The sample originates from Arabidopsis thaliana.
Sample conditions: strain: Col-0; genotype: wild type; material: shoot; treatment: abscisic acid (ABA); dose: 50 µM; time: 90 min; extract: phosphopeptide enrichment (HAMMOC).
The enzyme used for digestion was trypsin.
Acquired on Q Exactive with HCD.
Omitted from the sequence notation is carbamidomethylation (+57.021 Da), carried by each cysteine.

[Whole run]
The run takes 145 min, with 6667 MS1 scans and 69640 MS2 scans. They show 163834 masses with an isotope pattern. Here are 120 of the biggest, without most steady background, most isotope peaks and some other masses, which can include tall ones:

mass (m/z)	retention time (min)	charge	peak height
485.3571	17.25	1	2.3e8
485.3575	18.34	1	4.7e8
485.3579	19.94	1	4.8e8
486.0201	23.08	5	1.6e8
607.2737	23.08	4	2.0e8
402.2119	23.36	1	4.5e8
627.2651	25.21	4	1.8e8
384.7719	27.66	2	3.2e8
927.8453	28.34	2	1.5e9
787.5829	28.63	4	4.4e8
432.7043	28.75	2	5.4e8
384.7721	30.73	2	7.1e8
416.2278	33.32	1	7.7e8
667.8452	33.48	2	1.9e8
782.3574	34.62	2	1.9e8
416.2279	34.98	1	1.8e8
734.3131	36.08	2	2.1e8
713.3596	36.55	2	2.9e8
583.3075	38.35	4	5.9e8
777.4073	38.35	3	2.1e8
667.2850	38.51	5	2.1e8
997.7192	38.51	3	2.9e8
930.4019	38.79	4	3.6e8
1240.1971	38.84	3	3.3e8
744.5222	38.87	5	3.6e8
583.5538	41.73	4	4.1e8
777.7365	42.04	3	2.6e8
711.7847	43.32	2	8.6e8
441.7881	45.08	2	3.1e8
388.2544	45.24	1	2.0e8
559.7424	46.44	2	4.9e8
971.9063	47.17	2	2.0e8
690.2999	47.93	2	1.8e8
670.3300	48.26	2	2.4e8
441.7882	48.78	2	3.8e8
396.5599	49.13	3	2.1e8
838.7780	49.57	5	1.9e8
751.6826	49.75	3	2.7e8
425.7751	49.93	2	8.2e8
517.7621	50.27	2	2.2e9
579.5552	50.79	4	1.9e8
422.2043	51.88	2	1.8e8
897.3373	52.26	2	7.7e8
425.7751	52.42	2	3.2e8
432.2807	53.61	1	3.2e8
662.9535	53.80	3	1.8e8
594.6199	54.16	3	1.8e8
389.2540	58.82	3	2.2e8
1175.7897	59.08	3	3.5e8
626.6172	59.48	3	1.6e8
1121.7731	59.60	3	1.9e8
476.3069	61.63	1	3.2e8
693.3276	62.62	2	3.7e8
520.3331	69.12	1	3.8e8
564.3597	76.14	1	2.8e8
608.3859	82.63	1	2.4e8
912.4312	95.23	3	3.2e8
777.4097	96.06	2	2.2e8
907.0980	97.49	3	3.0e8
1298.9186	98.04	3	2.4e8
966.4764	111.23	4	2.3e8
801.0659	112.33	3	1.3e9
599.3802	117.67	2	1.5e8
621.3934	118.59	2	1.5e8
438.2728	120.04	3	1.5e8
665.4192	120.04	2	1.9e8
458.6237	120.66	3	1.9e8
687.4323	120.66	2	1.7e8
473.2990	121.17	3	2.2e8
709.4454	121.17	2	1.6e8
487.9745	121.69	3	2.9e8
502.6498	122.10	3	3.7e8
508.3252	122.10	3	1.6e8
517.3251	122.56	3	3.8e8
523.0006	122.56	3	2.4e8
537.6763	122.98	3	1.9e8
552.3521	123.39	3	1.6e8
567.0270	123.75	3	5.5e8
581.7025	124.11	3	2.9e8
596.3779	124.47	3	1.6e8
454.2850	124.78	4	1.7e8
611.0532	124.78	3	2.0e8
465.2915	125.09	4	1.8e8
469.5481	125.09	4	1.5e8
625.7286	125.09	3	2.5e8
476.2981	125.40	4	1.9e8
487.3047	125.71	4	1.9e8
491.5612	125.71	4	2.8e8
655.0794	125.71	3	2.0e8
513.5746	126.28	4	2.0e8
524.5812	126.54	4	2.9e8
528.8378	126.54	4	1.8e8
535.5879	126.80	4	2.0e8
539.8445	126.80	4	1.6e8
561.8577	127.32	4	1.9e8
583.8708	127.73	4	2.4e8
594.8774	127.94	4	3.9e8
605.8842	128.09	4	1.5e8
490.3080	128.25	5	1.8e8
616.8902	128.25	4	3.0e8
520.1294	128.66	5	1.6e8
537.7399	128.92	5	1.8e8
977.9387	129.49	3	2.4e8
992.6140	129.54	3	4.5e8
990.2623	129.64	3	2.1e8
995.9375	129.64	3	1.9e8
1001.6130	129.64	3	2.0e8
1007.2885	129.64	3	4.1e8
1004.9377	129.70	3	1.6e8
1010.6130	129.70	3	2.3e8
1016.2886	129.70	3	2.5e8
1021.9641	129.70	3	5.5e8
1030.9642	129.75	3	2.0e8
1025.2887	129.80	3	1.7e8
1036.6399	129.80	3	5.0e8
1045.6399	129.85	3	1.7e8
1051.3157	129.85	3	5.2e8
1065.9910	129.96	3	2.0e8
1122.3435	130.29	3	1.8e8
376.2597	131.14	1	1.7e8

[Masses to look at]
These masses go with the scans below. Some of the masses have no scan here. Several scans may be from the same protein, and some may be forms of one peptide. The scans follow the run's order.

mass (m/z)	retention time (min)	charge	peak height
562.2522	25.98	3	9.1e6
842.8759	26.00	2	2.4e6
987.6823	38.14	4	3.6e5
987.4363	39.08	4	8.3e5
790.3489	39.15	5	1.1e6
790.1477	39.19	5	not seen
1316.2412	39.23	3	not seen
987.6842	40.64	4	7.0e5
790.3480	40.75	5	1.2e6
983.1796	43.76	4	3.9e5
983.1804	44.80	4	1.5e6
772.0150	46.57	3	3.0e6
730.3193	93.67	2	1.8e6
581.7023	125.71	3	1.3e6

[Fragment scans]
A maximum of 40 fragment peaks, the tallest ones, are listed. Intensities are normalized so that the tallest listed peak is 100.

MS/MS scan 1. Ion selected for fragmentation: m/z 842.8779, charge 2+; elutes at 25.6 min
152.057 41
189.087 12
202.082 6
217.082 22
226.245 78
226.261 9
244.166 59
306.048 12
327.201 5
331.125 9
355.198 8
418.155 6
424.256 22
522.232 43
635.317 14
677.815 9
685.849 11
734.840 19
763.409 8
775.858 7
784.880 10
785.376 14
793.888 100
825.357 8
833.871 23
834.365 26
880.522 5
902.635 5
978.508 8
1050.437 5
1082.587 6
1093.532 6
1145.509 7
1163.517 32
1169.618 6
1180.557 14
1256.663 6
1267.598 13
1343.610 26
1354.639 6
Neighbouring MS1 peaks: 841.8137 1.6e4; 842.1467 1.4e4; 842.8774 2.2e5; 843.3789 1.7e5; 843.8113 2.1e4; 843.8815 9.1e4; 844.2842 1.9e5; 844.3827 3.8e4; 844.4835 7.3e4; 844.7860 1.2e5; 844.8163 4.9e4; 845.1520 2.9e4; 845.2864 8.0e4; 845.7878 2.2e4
Ion assignments: {"189.09": "a2", "202.08": "internal NS", "217.08": "b2", "244.17": "y2", "327.20": "y3-H3PO4", "331.13": "b3", "418.16": "b4", "424.26": "y4-H3PO4", "522.23": "y4", "635.32": "y5", "677.82": "y12++", "685.85": "y13-H3PO4++", "734.84": "y13++", "763.41": "y6", "793.89": "p-H3PO4++", "833.87": "p-H2O++", "834.37": "p-NH3++", "880.52": "y8-H3PO4", "978.51": "y8", "1050.44": "b10", "1082.59": "y10-H3PO4", "1093.53": "y9", "1145.51": "b11-H2O", "1163.52": "b11", "1169.62": "y11-H3PO4", "1180.56": "y10", "1256.66": "y12-H3PO4", "1267.60": "y11", "1343.61": "b13-H3PO4", "1354.64": "y12"}
Plausible peptides: {"SENSSSDSQKLPT[Phospho]PK": 0.99}
From: C2 domain-containing protein (Q9FJ58)

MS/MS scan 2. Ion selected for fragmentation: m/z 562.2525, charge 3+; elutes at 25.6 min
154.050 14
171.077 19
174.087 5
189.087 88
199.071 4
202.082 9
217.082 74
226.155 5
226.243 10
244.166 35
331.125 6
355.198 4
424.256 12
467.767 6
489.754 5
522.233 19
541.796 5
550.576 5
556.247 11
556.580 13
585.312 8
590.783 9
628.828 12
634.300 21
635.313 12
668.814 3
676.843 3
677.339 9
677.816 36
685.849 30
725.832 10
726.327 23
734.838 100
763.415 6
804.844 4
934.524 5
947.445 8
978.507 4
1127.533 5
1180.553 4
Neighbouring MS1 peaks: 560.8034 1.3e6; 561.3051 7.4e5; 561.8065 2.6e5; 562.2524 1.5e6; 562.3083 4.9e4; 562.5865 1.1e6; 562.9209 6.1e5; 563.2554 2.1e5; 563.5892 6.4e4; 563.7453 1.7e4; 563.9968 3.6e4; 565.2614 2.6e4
Same neutral mass as scan 1, in a different charge state and at about the same time. Recurring here: that scan's y2, y4, y5, y6, y8, y10, y12++ and y13++.
Ion assignments: {"174.09": "internal NS-CO", "189.09": "a2", "199.07": "b2-H2O", "202.08": "internal NS", "217.08": "b2", "226.16": "y2-H2O", "244.17": "y2", "331.13": "b3", "424.26": "y4-H3PO4", "489.75": "y8++", "522.23": "y4", "541.80": "y10-H3PO4++", "556.25": "p-H2O+++", "556.58": "p-NH3+++", "585.31": "y11-H3PO4++", "590.78": "y10++", "628.83": "y12-H3PO4++", "634.30": "y11++", "635.31": "y5", "668.81": "y12-H2O++", "677.82": "y12++", "685.85": "y13-H3PO4++", "725.83": "y13-H2O++", "726.33": "y13-NH3++", "734.84": "y13++", "763.42": "y6", "978.51": "y8", "1180.55": "y10"}
Plausible peptides: {"SENSSSDSQKLPT[Phospho]PK": 0.99}
From: C2 domain-containing protein (Q9FJ58)

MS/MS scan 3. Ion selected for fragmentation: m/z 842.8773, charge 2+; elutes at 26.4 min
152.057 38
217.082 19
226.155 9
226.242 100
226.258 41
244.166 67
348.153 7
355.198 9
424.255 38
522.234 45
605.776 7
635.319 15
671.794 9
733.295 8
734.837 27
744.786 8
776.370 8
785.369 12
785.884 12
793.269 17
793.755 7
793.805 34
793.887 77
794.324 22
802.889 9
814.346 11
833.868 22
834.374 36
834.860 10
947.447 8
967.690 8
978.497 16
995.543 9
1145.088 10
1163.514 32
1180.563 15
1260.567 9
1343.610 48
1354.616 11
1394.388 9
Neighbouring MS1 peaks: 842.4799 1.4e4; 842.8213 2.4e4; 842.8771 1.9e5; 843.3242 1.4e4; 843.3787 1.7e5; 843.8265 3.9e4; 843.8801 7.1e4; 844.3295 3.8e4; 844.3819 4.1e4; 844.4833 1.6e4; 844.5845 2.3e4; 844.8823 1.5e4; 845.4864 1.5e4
The same precursor as scan 1. Recurring here: scan 1's b11, y2, y4, y5, y8, y10, y12 and y13++.
Ion assignments: {"217.08": "b2", "226.16": "y2-H2O", "244.17": "y2", "424.26": "y4-H3PO4", "522.23": "y4", "635.32": "y5", "734.84": "y13++", "793.89": "p-H3PO4++", "833.87": "p-H2O++", "834.37": "p-NH3++", "978.50": "y8", "995.54": "y9-H3PO4", "1163.51": "b11", "1180.56": "y10", "1260.57": "b12", "1343.61": "b13-H3PO4", "1354.62": "y12"}
Plausible peptides: {"SENSSSDSQKLPT[Phospho]PK": 0.99}
From: C2 domain-containing protein (Q9FJ58)

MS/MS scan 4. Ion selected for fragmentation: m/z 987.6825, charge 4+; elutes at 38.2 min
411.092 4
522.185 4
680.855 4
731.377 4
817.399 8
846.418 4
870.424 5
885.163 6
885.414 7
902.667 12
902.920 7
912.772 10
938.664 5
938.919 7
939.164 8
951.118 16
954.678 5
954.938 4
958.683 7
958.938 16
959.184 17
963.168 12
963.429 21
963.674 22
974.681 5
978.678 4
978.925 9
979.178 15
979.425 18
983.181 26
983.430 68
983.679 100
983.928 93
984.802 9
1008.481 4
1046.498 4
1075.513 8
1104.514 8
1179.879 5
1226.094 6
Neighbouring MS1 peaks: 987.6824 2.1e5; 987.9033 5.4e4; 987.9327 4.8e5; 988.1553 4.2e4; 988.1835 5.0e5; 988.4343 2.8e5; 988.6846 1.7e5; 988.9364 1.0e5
Ion assignments: {"411.09": "b3", "680.86": "y12++", "731.38": "y13++", "817.40": "y23+++", "846.42": "y15++", "885.16": "y35++++", "885.41": "y35++++ iso1", "912.77": "y27+++", "951.12": "y28+++", "983.18": "p-H2O++++", "983.43": "p-NH3++++", "983.68": "p-NH3++++ iso1", "983.93": "p-NH3++++ iso2", "984.80": "y29+++", "1008.48": "y30+++", "1046.50": "y31+++", "1075.51": "y32+++", "1104.51": "y33+++", "1179.88": "y35+++"}
Plausible peptides: {"QDS[Phospho]PESSNATN[Deamidated]GAASPHASAHSATETPNHEHLSVVNSK": 0.35, "QDS[Phospho]PESSN[Deamidated]ATNGAASPHASAHSATETPNHEHLSVVNSK": 0.05}
From: C2 domain-containing protein (Q9FJ58), if the peptide is right

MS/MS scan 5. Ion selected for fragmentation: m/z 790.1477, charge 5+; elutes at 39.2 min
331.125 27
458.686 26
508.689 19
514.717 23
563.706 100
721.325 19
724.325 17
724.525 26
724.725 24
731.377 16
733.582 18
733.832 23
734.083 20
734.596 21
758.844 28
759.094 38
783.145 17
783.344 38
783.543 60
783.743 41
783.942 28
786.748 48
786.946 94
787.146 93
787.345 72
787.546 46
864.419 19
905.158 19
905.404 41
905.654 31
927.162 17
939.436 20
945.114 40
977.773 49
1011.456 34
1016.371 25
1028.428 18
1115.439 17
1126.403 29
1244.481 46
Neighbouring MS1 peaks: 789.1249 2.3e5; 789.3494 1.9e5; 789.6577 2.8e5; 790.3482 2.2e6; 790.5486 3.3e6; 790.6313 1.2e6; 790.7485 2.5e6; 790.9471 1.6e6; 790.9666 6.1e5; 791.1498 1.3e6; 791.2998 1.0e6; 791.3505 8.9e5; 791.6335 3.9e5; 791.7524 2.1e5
Ion assignments: {"331.13": "b3", "731.38": "y13++", "786.75": "p-NH3^5", "786.95": "p-NH3^5 iso1", "787.15": "p-NH3^5 iso2", "787.35": "p-NH3^5 iso3", "939.44": "y27+++"}
Plausible peptides: {"QDSPESSNATNGAAS[Phospho]PHASAHSATETPNHEHLSVVNSK": 0.30, "QDSPESSNATNGAASPHASAHS[Phospho]ATETPNHEHLSVVNSK": 0.05}
Same sequence; the site is what is uncertain.
From: C2 domain-containing protein (Q9FJ58), if the peptide is right

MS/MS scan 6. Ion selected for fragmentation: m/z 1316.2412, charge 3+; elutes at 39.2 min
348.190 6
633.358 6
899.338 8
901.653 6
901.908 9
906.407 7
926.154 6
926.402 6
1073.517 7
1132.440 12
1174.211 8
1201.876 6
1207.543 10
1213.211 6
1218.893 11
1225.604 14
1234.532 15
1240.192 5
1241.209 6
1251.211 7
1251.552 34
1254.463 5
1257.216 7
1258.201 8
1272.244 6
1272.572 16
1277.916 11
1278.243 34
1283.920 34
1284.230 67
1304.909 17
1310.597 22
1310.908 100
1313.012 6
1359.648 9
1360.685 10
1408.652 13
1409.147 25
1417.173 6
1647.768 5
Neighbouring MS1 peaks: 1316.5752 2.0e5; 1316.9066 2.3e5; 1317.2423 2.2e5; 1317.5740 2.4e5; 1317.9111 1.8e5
Ion assignments: {"348.19": "y3", "633.36": "y6", "899.34": "b9-NH3", "1225.60": "y23++", "1310.60": "p-NH3+++", "1359.65": "y27-H3PO4++", "1360.69": "y12", "1408.65": "y27++", "1409.15": "y27++ iso1"}
Plausible peptides: {"QDSPESSNATNGAAS[Phospho]PHASAHSATETPNHEHLSVVNSK": 0.45}
From: C2 domain-containing protein (Q9FJ58), if the peptide is right

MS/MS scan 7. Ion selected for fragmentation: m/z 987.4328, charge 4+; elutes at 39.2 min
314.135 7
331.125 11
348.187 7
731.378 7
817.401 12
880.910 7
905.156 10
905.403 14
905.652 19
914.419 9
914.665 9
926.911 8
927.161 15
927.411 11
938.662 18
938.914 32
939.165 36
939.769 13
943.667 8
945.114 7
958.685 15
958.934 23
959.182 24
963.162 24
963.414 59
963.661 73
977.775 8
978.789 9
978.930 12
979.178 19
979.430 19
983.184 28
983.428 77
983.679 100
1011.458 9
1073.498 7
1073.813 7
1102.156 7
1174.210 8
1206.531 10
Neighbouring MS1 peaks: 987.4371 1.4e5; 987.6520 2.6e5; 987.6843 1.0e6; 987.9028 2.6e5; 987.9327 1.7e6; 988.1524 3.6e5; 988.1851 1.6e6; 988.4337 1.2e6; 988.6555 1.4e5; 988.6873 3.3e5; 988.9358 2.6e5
Ion assignments: {"331.13": "b3", "348.19": "y3", "731.38": "y13++", "817.40": "y23+++", "983.18": "p-NH3++++", "983.43": "p-NH3++++ iso1", "983.68": "p-NH3++++ iso2"}
Plausible peptides: {"QDSPESSNATNGAAS[Phospho]PHASAHSATETPNHEHLSVVNSK": 0.20, "QDSPESSNATNGAASPHASAHSATETPNHEHLS[Phospho]VVNSK": 0.10}
Same sequence; the site is what is uncertain.
From: C2 domain-containing protein (Q9FJ58), if the peptide is right

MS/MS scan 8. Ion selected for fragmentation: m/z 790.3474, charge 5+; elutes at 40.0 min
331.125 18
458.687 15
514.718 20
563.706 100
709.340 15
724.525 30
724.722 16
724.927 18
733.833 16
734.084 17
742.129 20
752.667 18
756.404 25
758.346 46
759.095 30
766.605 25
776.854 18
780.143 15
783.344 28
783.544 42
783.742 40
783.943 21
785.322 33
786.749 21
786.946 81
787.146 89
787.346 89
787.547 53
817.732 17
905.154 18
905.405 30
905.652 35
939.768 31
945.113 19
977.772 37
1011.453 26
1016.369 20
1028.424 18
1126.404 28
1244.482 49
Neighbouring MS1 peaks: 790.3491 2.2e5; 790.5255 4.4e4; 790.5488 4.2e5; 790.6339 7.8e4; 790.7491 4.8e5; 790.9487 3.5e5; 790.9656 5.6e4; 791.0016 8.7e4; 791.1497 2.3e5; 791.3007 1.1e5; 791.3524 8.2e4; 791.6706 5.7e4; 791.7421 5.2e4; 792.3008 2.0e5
Ion assignments: none made
Plausible peptides: no confident match

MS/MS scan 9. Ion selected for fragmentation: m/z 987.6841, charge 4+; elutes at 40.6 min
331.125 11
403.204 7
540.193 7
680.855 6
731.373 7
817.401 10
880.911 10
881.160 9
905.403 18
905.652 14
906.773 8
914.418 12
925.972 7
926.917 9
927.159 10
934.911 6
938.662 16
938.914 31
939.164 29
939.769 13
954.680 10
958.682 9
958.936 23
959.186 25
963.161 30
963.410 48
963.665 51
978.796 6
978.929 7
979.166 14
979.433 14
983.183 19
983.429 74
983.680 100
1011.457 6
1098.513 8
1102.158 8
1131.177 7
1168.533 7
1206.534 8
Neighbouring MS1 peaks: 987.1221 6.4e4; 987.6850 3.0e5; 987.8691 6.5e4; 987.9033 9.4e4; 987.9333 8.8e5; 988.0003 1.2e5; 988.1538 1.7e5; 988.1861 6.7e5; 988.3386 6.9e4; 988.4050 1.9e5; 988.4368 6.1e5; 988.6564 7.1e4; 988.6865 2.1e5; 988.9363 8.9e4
Ion assignments: {"331.13": "b3", "540.19": "b5-NH3", "680.86": "y12++", "731.37": "y13++", "817.40": "y23+++", "926.92": "y36++++", "983.18": "p-H2O++++", "983.43": "p-NH3++++", "983.68": "p-NH3++++ iso1", "1102.16": "y32+++", "1131.18": "y33+++", "1168.53": "y22-NH3++", "1206.53": "y35+++"}
Plausible peptides: {"QDSPESS[Phospho]NATN[Deamidated]GAASPHASAHSATETPNHEHLSVVNSK": 0.20, "QDSPESSNATNGAAS[Phospho]PHASAHSATETPNHEHLSVVNSK isolated at M+1": 0.15}
From: C2 domain-containing protein (Q9FJ58), if the peptide is right

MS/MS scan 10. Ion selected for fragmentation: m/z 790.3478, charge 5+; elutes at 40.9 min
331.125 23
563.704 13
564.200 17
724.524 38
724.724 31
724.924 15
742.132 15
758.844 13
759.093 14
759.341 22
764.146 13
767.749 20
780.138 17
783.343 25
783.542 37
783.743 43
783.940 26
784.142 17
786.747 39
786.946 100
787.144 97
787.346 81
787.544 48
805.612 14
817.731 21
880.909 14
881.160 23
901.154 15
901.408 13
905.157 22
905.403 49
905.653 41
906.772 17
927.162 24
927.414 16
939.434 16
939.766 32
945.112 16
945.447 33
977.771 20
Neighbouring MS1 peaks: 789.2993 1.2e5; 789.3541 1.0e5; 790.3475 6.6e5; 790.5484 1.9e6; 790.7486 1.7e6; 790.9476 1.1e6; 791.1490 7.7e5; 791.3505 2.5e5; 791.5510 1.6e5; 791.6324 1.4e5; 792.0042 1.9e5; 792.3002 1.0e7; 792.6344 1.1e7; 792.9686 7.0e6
Ion assignments: none made
Plausible peptides: unassigned

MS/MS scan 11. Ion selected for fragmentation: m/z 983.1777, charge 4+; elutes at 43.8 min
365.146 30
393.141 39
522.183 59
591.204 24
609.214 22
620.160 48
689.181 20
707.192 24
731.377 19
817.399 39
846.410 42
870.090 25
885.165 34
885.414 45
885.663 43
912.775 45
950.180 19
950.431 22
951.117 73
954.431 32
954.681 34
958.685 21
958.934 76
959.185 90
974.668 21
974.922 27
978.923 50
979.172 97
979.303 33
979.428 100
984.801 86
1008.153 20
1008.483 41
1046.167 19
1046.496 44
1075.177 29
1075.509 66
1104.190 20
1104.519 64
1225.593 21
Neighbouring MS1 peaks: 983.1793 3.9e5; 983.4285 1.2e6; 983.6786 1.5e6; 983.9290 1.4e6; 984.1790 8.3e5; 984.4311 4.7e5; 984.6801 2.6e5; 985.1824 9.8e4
Ion assignments: {"393.14": "b4-H3PO4", "522.18": "b5-H3PO4", "609.21": "b6-H3PO4", "620.16": "b5", "689.18": "b6-H2O", "707.19": "b6", "731.38": "y13++", "817.40": "y23+++", "870.09": "y25+++", "912.78": "y27+++", "958.69": "p-H3PO4++++", "958.93": "p-H3PO4++++ iso1", "959.19": "p-H3PO4++++ iso2", "978.92": "p-NH3++++", "979.17": "p-NH3++++ iso1", "979.30": "b9", "979.43": "p-NH3++++ iso2", "1008.15": "y30+++", "1008.48": "y30+++ iso1", "1046.17": "y31+++", "1046.50": "y31+++ iso1", "1075.18": "y32+++", "1075.51": "y32+++ iso1", "1104.19": "y33+++", "1104.52": "y33+++ iso1", "1225.59": "y23++"}
Plausible peptides: {"[Gln->pyro-Glu]-QDS[Phospho]PESSNATNGAASPHASAHSATETPNHEHLSVVNSK": 0.90}
From: C2 domain-containing protein (Q9FJ58)

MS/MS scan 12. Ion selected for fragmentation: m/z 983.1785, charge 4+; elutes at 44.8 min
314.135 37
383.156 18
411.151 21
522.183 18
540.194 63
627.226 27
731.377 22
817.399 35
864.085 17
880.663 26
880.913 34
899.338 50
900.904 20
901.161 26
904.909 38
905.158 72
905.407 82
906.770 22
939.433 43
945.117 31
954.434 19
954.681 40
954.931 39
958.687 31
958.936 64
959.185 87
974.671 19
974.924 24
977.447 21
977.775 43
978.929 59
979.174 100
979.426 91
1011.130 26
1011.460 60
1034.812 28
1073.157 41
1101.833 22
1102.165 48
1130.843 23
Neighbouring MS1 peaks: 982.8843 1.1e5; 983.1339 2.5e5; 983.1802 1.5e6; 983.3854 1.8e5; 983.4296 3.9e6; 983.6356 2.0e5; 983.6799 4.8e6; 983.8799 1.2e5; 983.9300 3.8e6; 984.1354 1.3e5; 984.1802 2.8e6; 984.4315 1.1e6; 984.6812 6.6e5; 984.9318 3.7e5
Ion assignments: {"314.14": "internal SPE", "383.16": "a4", "411.15": "b4", "522.18": "b5-H2O", "540.19": "b5", "627.23": "b6", "731.38": "y13++", "817.40": "y23+++", "899.34": "b9", "904.91": "y35++++", "905.16": "y35++++ iso1", "905.41": "y35++++ iso2", "939.43": "y27+++", "958.69": "p-H3PO4++++", "958.94": "p-H3PO4++++ iso1", "959.19": "p-H3PO4++++ iso2", "977.45": "y28+++", "977.78": "y28+++ iso1", "978.93": "p-NH3++++", "979.17": "p-NH3++++ iso1", "979.43": "p-NH3++++ iso2", "1011.13": "y29+++", "1011.46": "y29+++ iso1", "1034.81": "y30+++", "1101.83": "y32+++", "1102.17": "y32+++ iso1", "1130.84": "y33+++"}
Plausible peptides: {"[Gln->pyro-Glu]-QDSPESSNATNGAAS[Phospho]PHASAHSATETPNHEHLSVVNSK": 0.30, "[Gln->pyro-Glu]-QDSPESSNATNGAASPHASAHS[Phospho]ATETPNHEHLSVVNSK": 0.10, "[Gln->pyro-Glu]-QDSPESSNATNGAASPHAS[Phospho]AHSATETPNHEHLSVVNSK": 0.05, "[Gln->pyro-Glu]-QDSPESSNATNGAASPHASAHSATETPNHEHLS[Phospho]VVNSK": 0.05}
Same sequence; the site is what is uncertain.
From: C2 domain-containing protein (Q9FJ58), if the peptide is right

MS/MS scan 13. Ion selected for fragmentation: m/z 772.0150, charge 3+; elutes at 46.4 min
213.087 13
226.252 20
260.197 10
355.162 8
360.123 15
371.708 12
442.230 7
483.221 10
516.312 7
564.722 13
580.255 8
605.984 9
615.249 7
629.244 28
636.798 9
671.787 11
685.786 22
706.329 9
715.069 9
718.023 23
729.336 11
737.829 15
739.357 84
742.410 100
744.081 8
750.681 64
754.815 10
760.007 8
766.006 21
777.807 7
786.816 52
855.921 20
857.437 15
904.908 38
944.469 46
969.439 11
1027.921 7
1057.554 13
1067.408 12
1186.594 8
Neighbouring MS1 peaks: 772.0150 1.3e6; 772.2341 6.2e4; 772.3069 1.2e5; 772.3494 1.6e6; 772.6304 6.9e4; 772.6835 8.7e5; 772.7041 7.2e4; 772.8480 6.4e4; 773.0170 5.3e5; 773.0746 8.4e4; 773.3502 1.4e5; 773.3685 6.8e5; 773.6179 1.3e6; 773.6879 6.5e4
Ion assignments: {"213.09": "b2-H2O", "260.20": "y2", "355.16": "internal PEQ", "360.12": "b3-H2O", "371.71": "y6++", "442.23": "b4-CH4SO", "483.22": "internal PEQQ", "516.31": "y4", "564.72": "b9++", "580.26": "b10-H3PO4++", "629.24": "b10++", "636.80": "b11-H3PO4++", "685.79": "b11++", "737.83": "b13-H3PO4++", "739.36": "p-H3PO4+++", "742.41": "y6", "750.68": "p-CH4SO+++", "766.01": "p-H2O+++", "777.81": "b13-H2O++", "786.82": "b13++", "855.92": "y15-H3PO4++", "857.44": "y7", "904.91": "y15++", "944.47": "y8", "1027.92": "b17++", "1057.55": "y9", "1186.59": "y10"}
Plausible peptides: {"[Acetyl]-STM[Oxidation]KPSRS[Phospho]DEISDPEQQIK": 0.45, "[Acetyl]-STM[Oxidation]KPS[Phospho]RSDEISDPEQQIK": 0.45}
Same sequence; the site is what is uncertain.
From: hypothetical protein (At4g37300, A0A7G2F438)

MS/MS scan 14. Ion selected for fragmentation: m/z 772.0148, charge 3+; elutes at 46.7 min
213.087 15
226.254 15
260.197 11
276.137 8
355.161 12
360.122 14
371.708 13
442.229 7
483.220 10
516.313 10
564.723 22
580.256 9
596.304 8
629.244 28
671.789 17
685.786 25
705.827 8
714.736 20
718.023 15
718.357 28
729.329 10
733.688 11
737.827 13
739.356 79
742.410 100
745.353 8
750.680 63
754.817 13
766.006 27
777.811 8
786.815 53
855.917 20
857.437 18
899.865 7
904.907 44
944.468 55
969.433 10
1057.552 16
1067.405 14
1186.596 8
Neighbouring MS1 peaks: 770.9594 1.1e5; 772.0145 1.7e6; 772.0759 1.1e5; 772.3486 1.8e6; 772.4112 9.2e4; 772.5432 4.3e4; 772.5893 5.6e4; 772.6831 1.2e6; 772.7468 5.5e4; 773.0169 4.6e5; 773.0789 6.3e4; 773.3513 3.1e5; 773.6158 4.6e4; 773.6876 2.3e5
Ion assignments: {"213.09": "b2-H2O", "260.20": "y2", "276.14": "internal M[Oxidation]K", "355.16": "internal PEQ", "360.12": "b3-H2O", "371.71": "y6++", "442.23": "b4-CH4SO", "483.22": "internal PEQQ", "516.31": "y4", "564.72": "b9++", "580.26": "b10-H3PO4++", "596.30": "internal PEQQI", "629.24": "b10++", "685.79": "b11++", "737.83": "b13-H3PO4++", "739.36": "p-H3PO4+++", "742.41": "y6", "750.68": "p-CH4SO+++", "766.01": "p-H2O+++", "777.81": "b13-H2O++", "786.82": "b13++", "855.92": "y15-H3PO4++", "857.44": "y7", "899.87": "b15++", "904.91": "y15++", "944.47": "y8", "1057.55": "y9", "1186.60": "y10"}
Plausible peptides: {"[Acetyl]-STM[Oxidation]KPSRS[Phospho]DEISDPEQQIK": 0.45, "[Acetyl]-STM[Oxidation]KPS[Phospho]RSDEISDPEQQIK": 0.45}
Same sequence; the site is what is uncertain.
From: hypothetical protein (At4g37300, A0A7G2F438)

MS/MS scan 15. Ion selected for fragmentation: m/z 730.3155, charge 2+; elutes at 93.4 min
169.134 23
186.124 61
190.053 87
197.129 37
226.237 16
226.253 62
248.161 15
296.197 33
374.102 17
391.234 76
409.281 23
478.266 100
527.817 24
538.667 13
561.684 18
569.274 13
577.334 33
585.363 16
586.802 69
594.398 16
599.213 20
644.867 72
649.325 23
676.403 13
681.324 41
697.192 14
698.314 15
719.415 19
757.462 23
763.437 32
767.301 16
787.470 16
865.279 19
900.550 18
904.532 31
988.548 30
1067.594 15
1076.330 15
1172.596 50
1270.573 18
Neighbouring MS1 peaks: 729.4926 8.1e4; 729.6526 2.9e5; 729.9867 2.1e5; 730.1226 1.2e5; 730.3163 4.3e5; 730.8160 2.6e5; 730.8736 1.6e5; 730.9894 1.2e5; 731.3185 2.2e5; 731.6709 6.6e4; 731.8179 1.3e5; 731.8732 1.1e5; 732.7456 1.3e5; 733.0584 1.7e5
Ion assignments: {"190.05": "b1", "374.10": "b3-H3PO4", "391.23": "y3", "478.27": "y4", "569.27": "y10-H2O++", "577.33": "y5", "586.80": "y11-H3PO4++", "599.21": "b5-H3PO4", "676.40": "y6", "681.32": "p-H3PO4++", "697.19": "b5", "698.31": "p-CH4SO++", "763.44": "y7", "865.28": "b7-H2O", "988.55": "y9", "1172.60": "y11-H3PO4", "1270.57": "y11"}
Plausible peptides: {"[Acetyl]-M[Oxidation]DS[Phospho]PQSVVSPFK": 0.99}
From: C2 domain-containing protein (Q9FJ58)

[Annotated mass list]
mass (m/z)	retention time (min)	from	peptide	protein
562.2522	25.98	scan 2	SENSSSDSQKLPT[Phospho]PK	C2 domain-containing protein (Q9FJ58)
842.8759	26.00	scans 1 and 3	SENSSSDSQKLPT[Phospho]PK	C2 domain-containing protein (Q9FJ58)
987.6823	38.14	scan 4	QDS[Phospho]PESSNATN[Deamidated]GAASPHASAHSATETPNHEHLSVVNSK (only a guess)	C2 domain-containing protein (Q9FJ58), if the peptide is right
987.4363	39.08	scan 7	QDSPESSNATNGAAS[Phospho]PHASAHSATETPNHEHLSVVNSK (only a guess)	C2 domain-containing protein (Q9FJ58), if the peptide is right
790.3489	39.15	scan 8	not assigned	-
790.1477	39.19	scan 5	QDSPESSNATNGAAS[Phospho]PHASAHSATETPNHEHLSVVNSK (only a guess)	C2 domain-containing protein (Q9FJ58), if the peptide is right
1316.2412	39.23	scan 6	QDSPESSNATNGAAS[Phospho]PHASAHSATETPNHEHLSVVNSK (only a guess)	C2 domain-containing protein (Q9FJ58), if the peptide is right
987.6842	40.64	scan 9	QDSPESS[Phospho]NATN[Deamidated]GAASPHASAHSATETPNHEHLSVVNSK (only a guess)	C2 domain-containing protein (Q9FJ58), if the peptide is right
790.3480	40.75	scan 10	not assigned	-
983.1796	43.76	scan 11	[Gln->pyro-Glu]-QDS[Phospho]PESSNATNGAASPHASAHSATETPNHEHLSVVNSK	C2 domain-containing protein (Q9FJ58)
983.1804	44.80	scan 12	[Gln->pyro-Glu]-QDSPESSNATNGAAS[Phospho]PHASAHSATETPNHEHLSVVNSK (only a guess)	C2 domain-containing protein (Q9FJ58), if the peptide is right
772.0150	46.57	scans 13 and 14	[Acetyl]-STM[Oxidation]KPSRS[Phospho]DEISDPEQQIK (site uncertain)	hypothetical protein (A0A7G2F438)
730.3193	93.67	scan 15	[Acetyl]-M[Oxidation]DS[Phospho]PQSVVSPFK	C2 domain-containing protein (Q9FJ58)
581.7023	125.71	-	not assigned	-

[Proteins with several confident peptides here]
- Scans 1, 2, 3, 11 and 15: 3 peptides of C2 domain-containing protein (Q9FJ58). These scans cover residues 35-46, 304-341 and 410-424 of its 439 residues. Scans 4, 5, 6, 7, 9 and 12 may belong here too.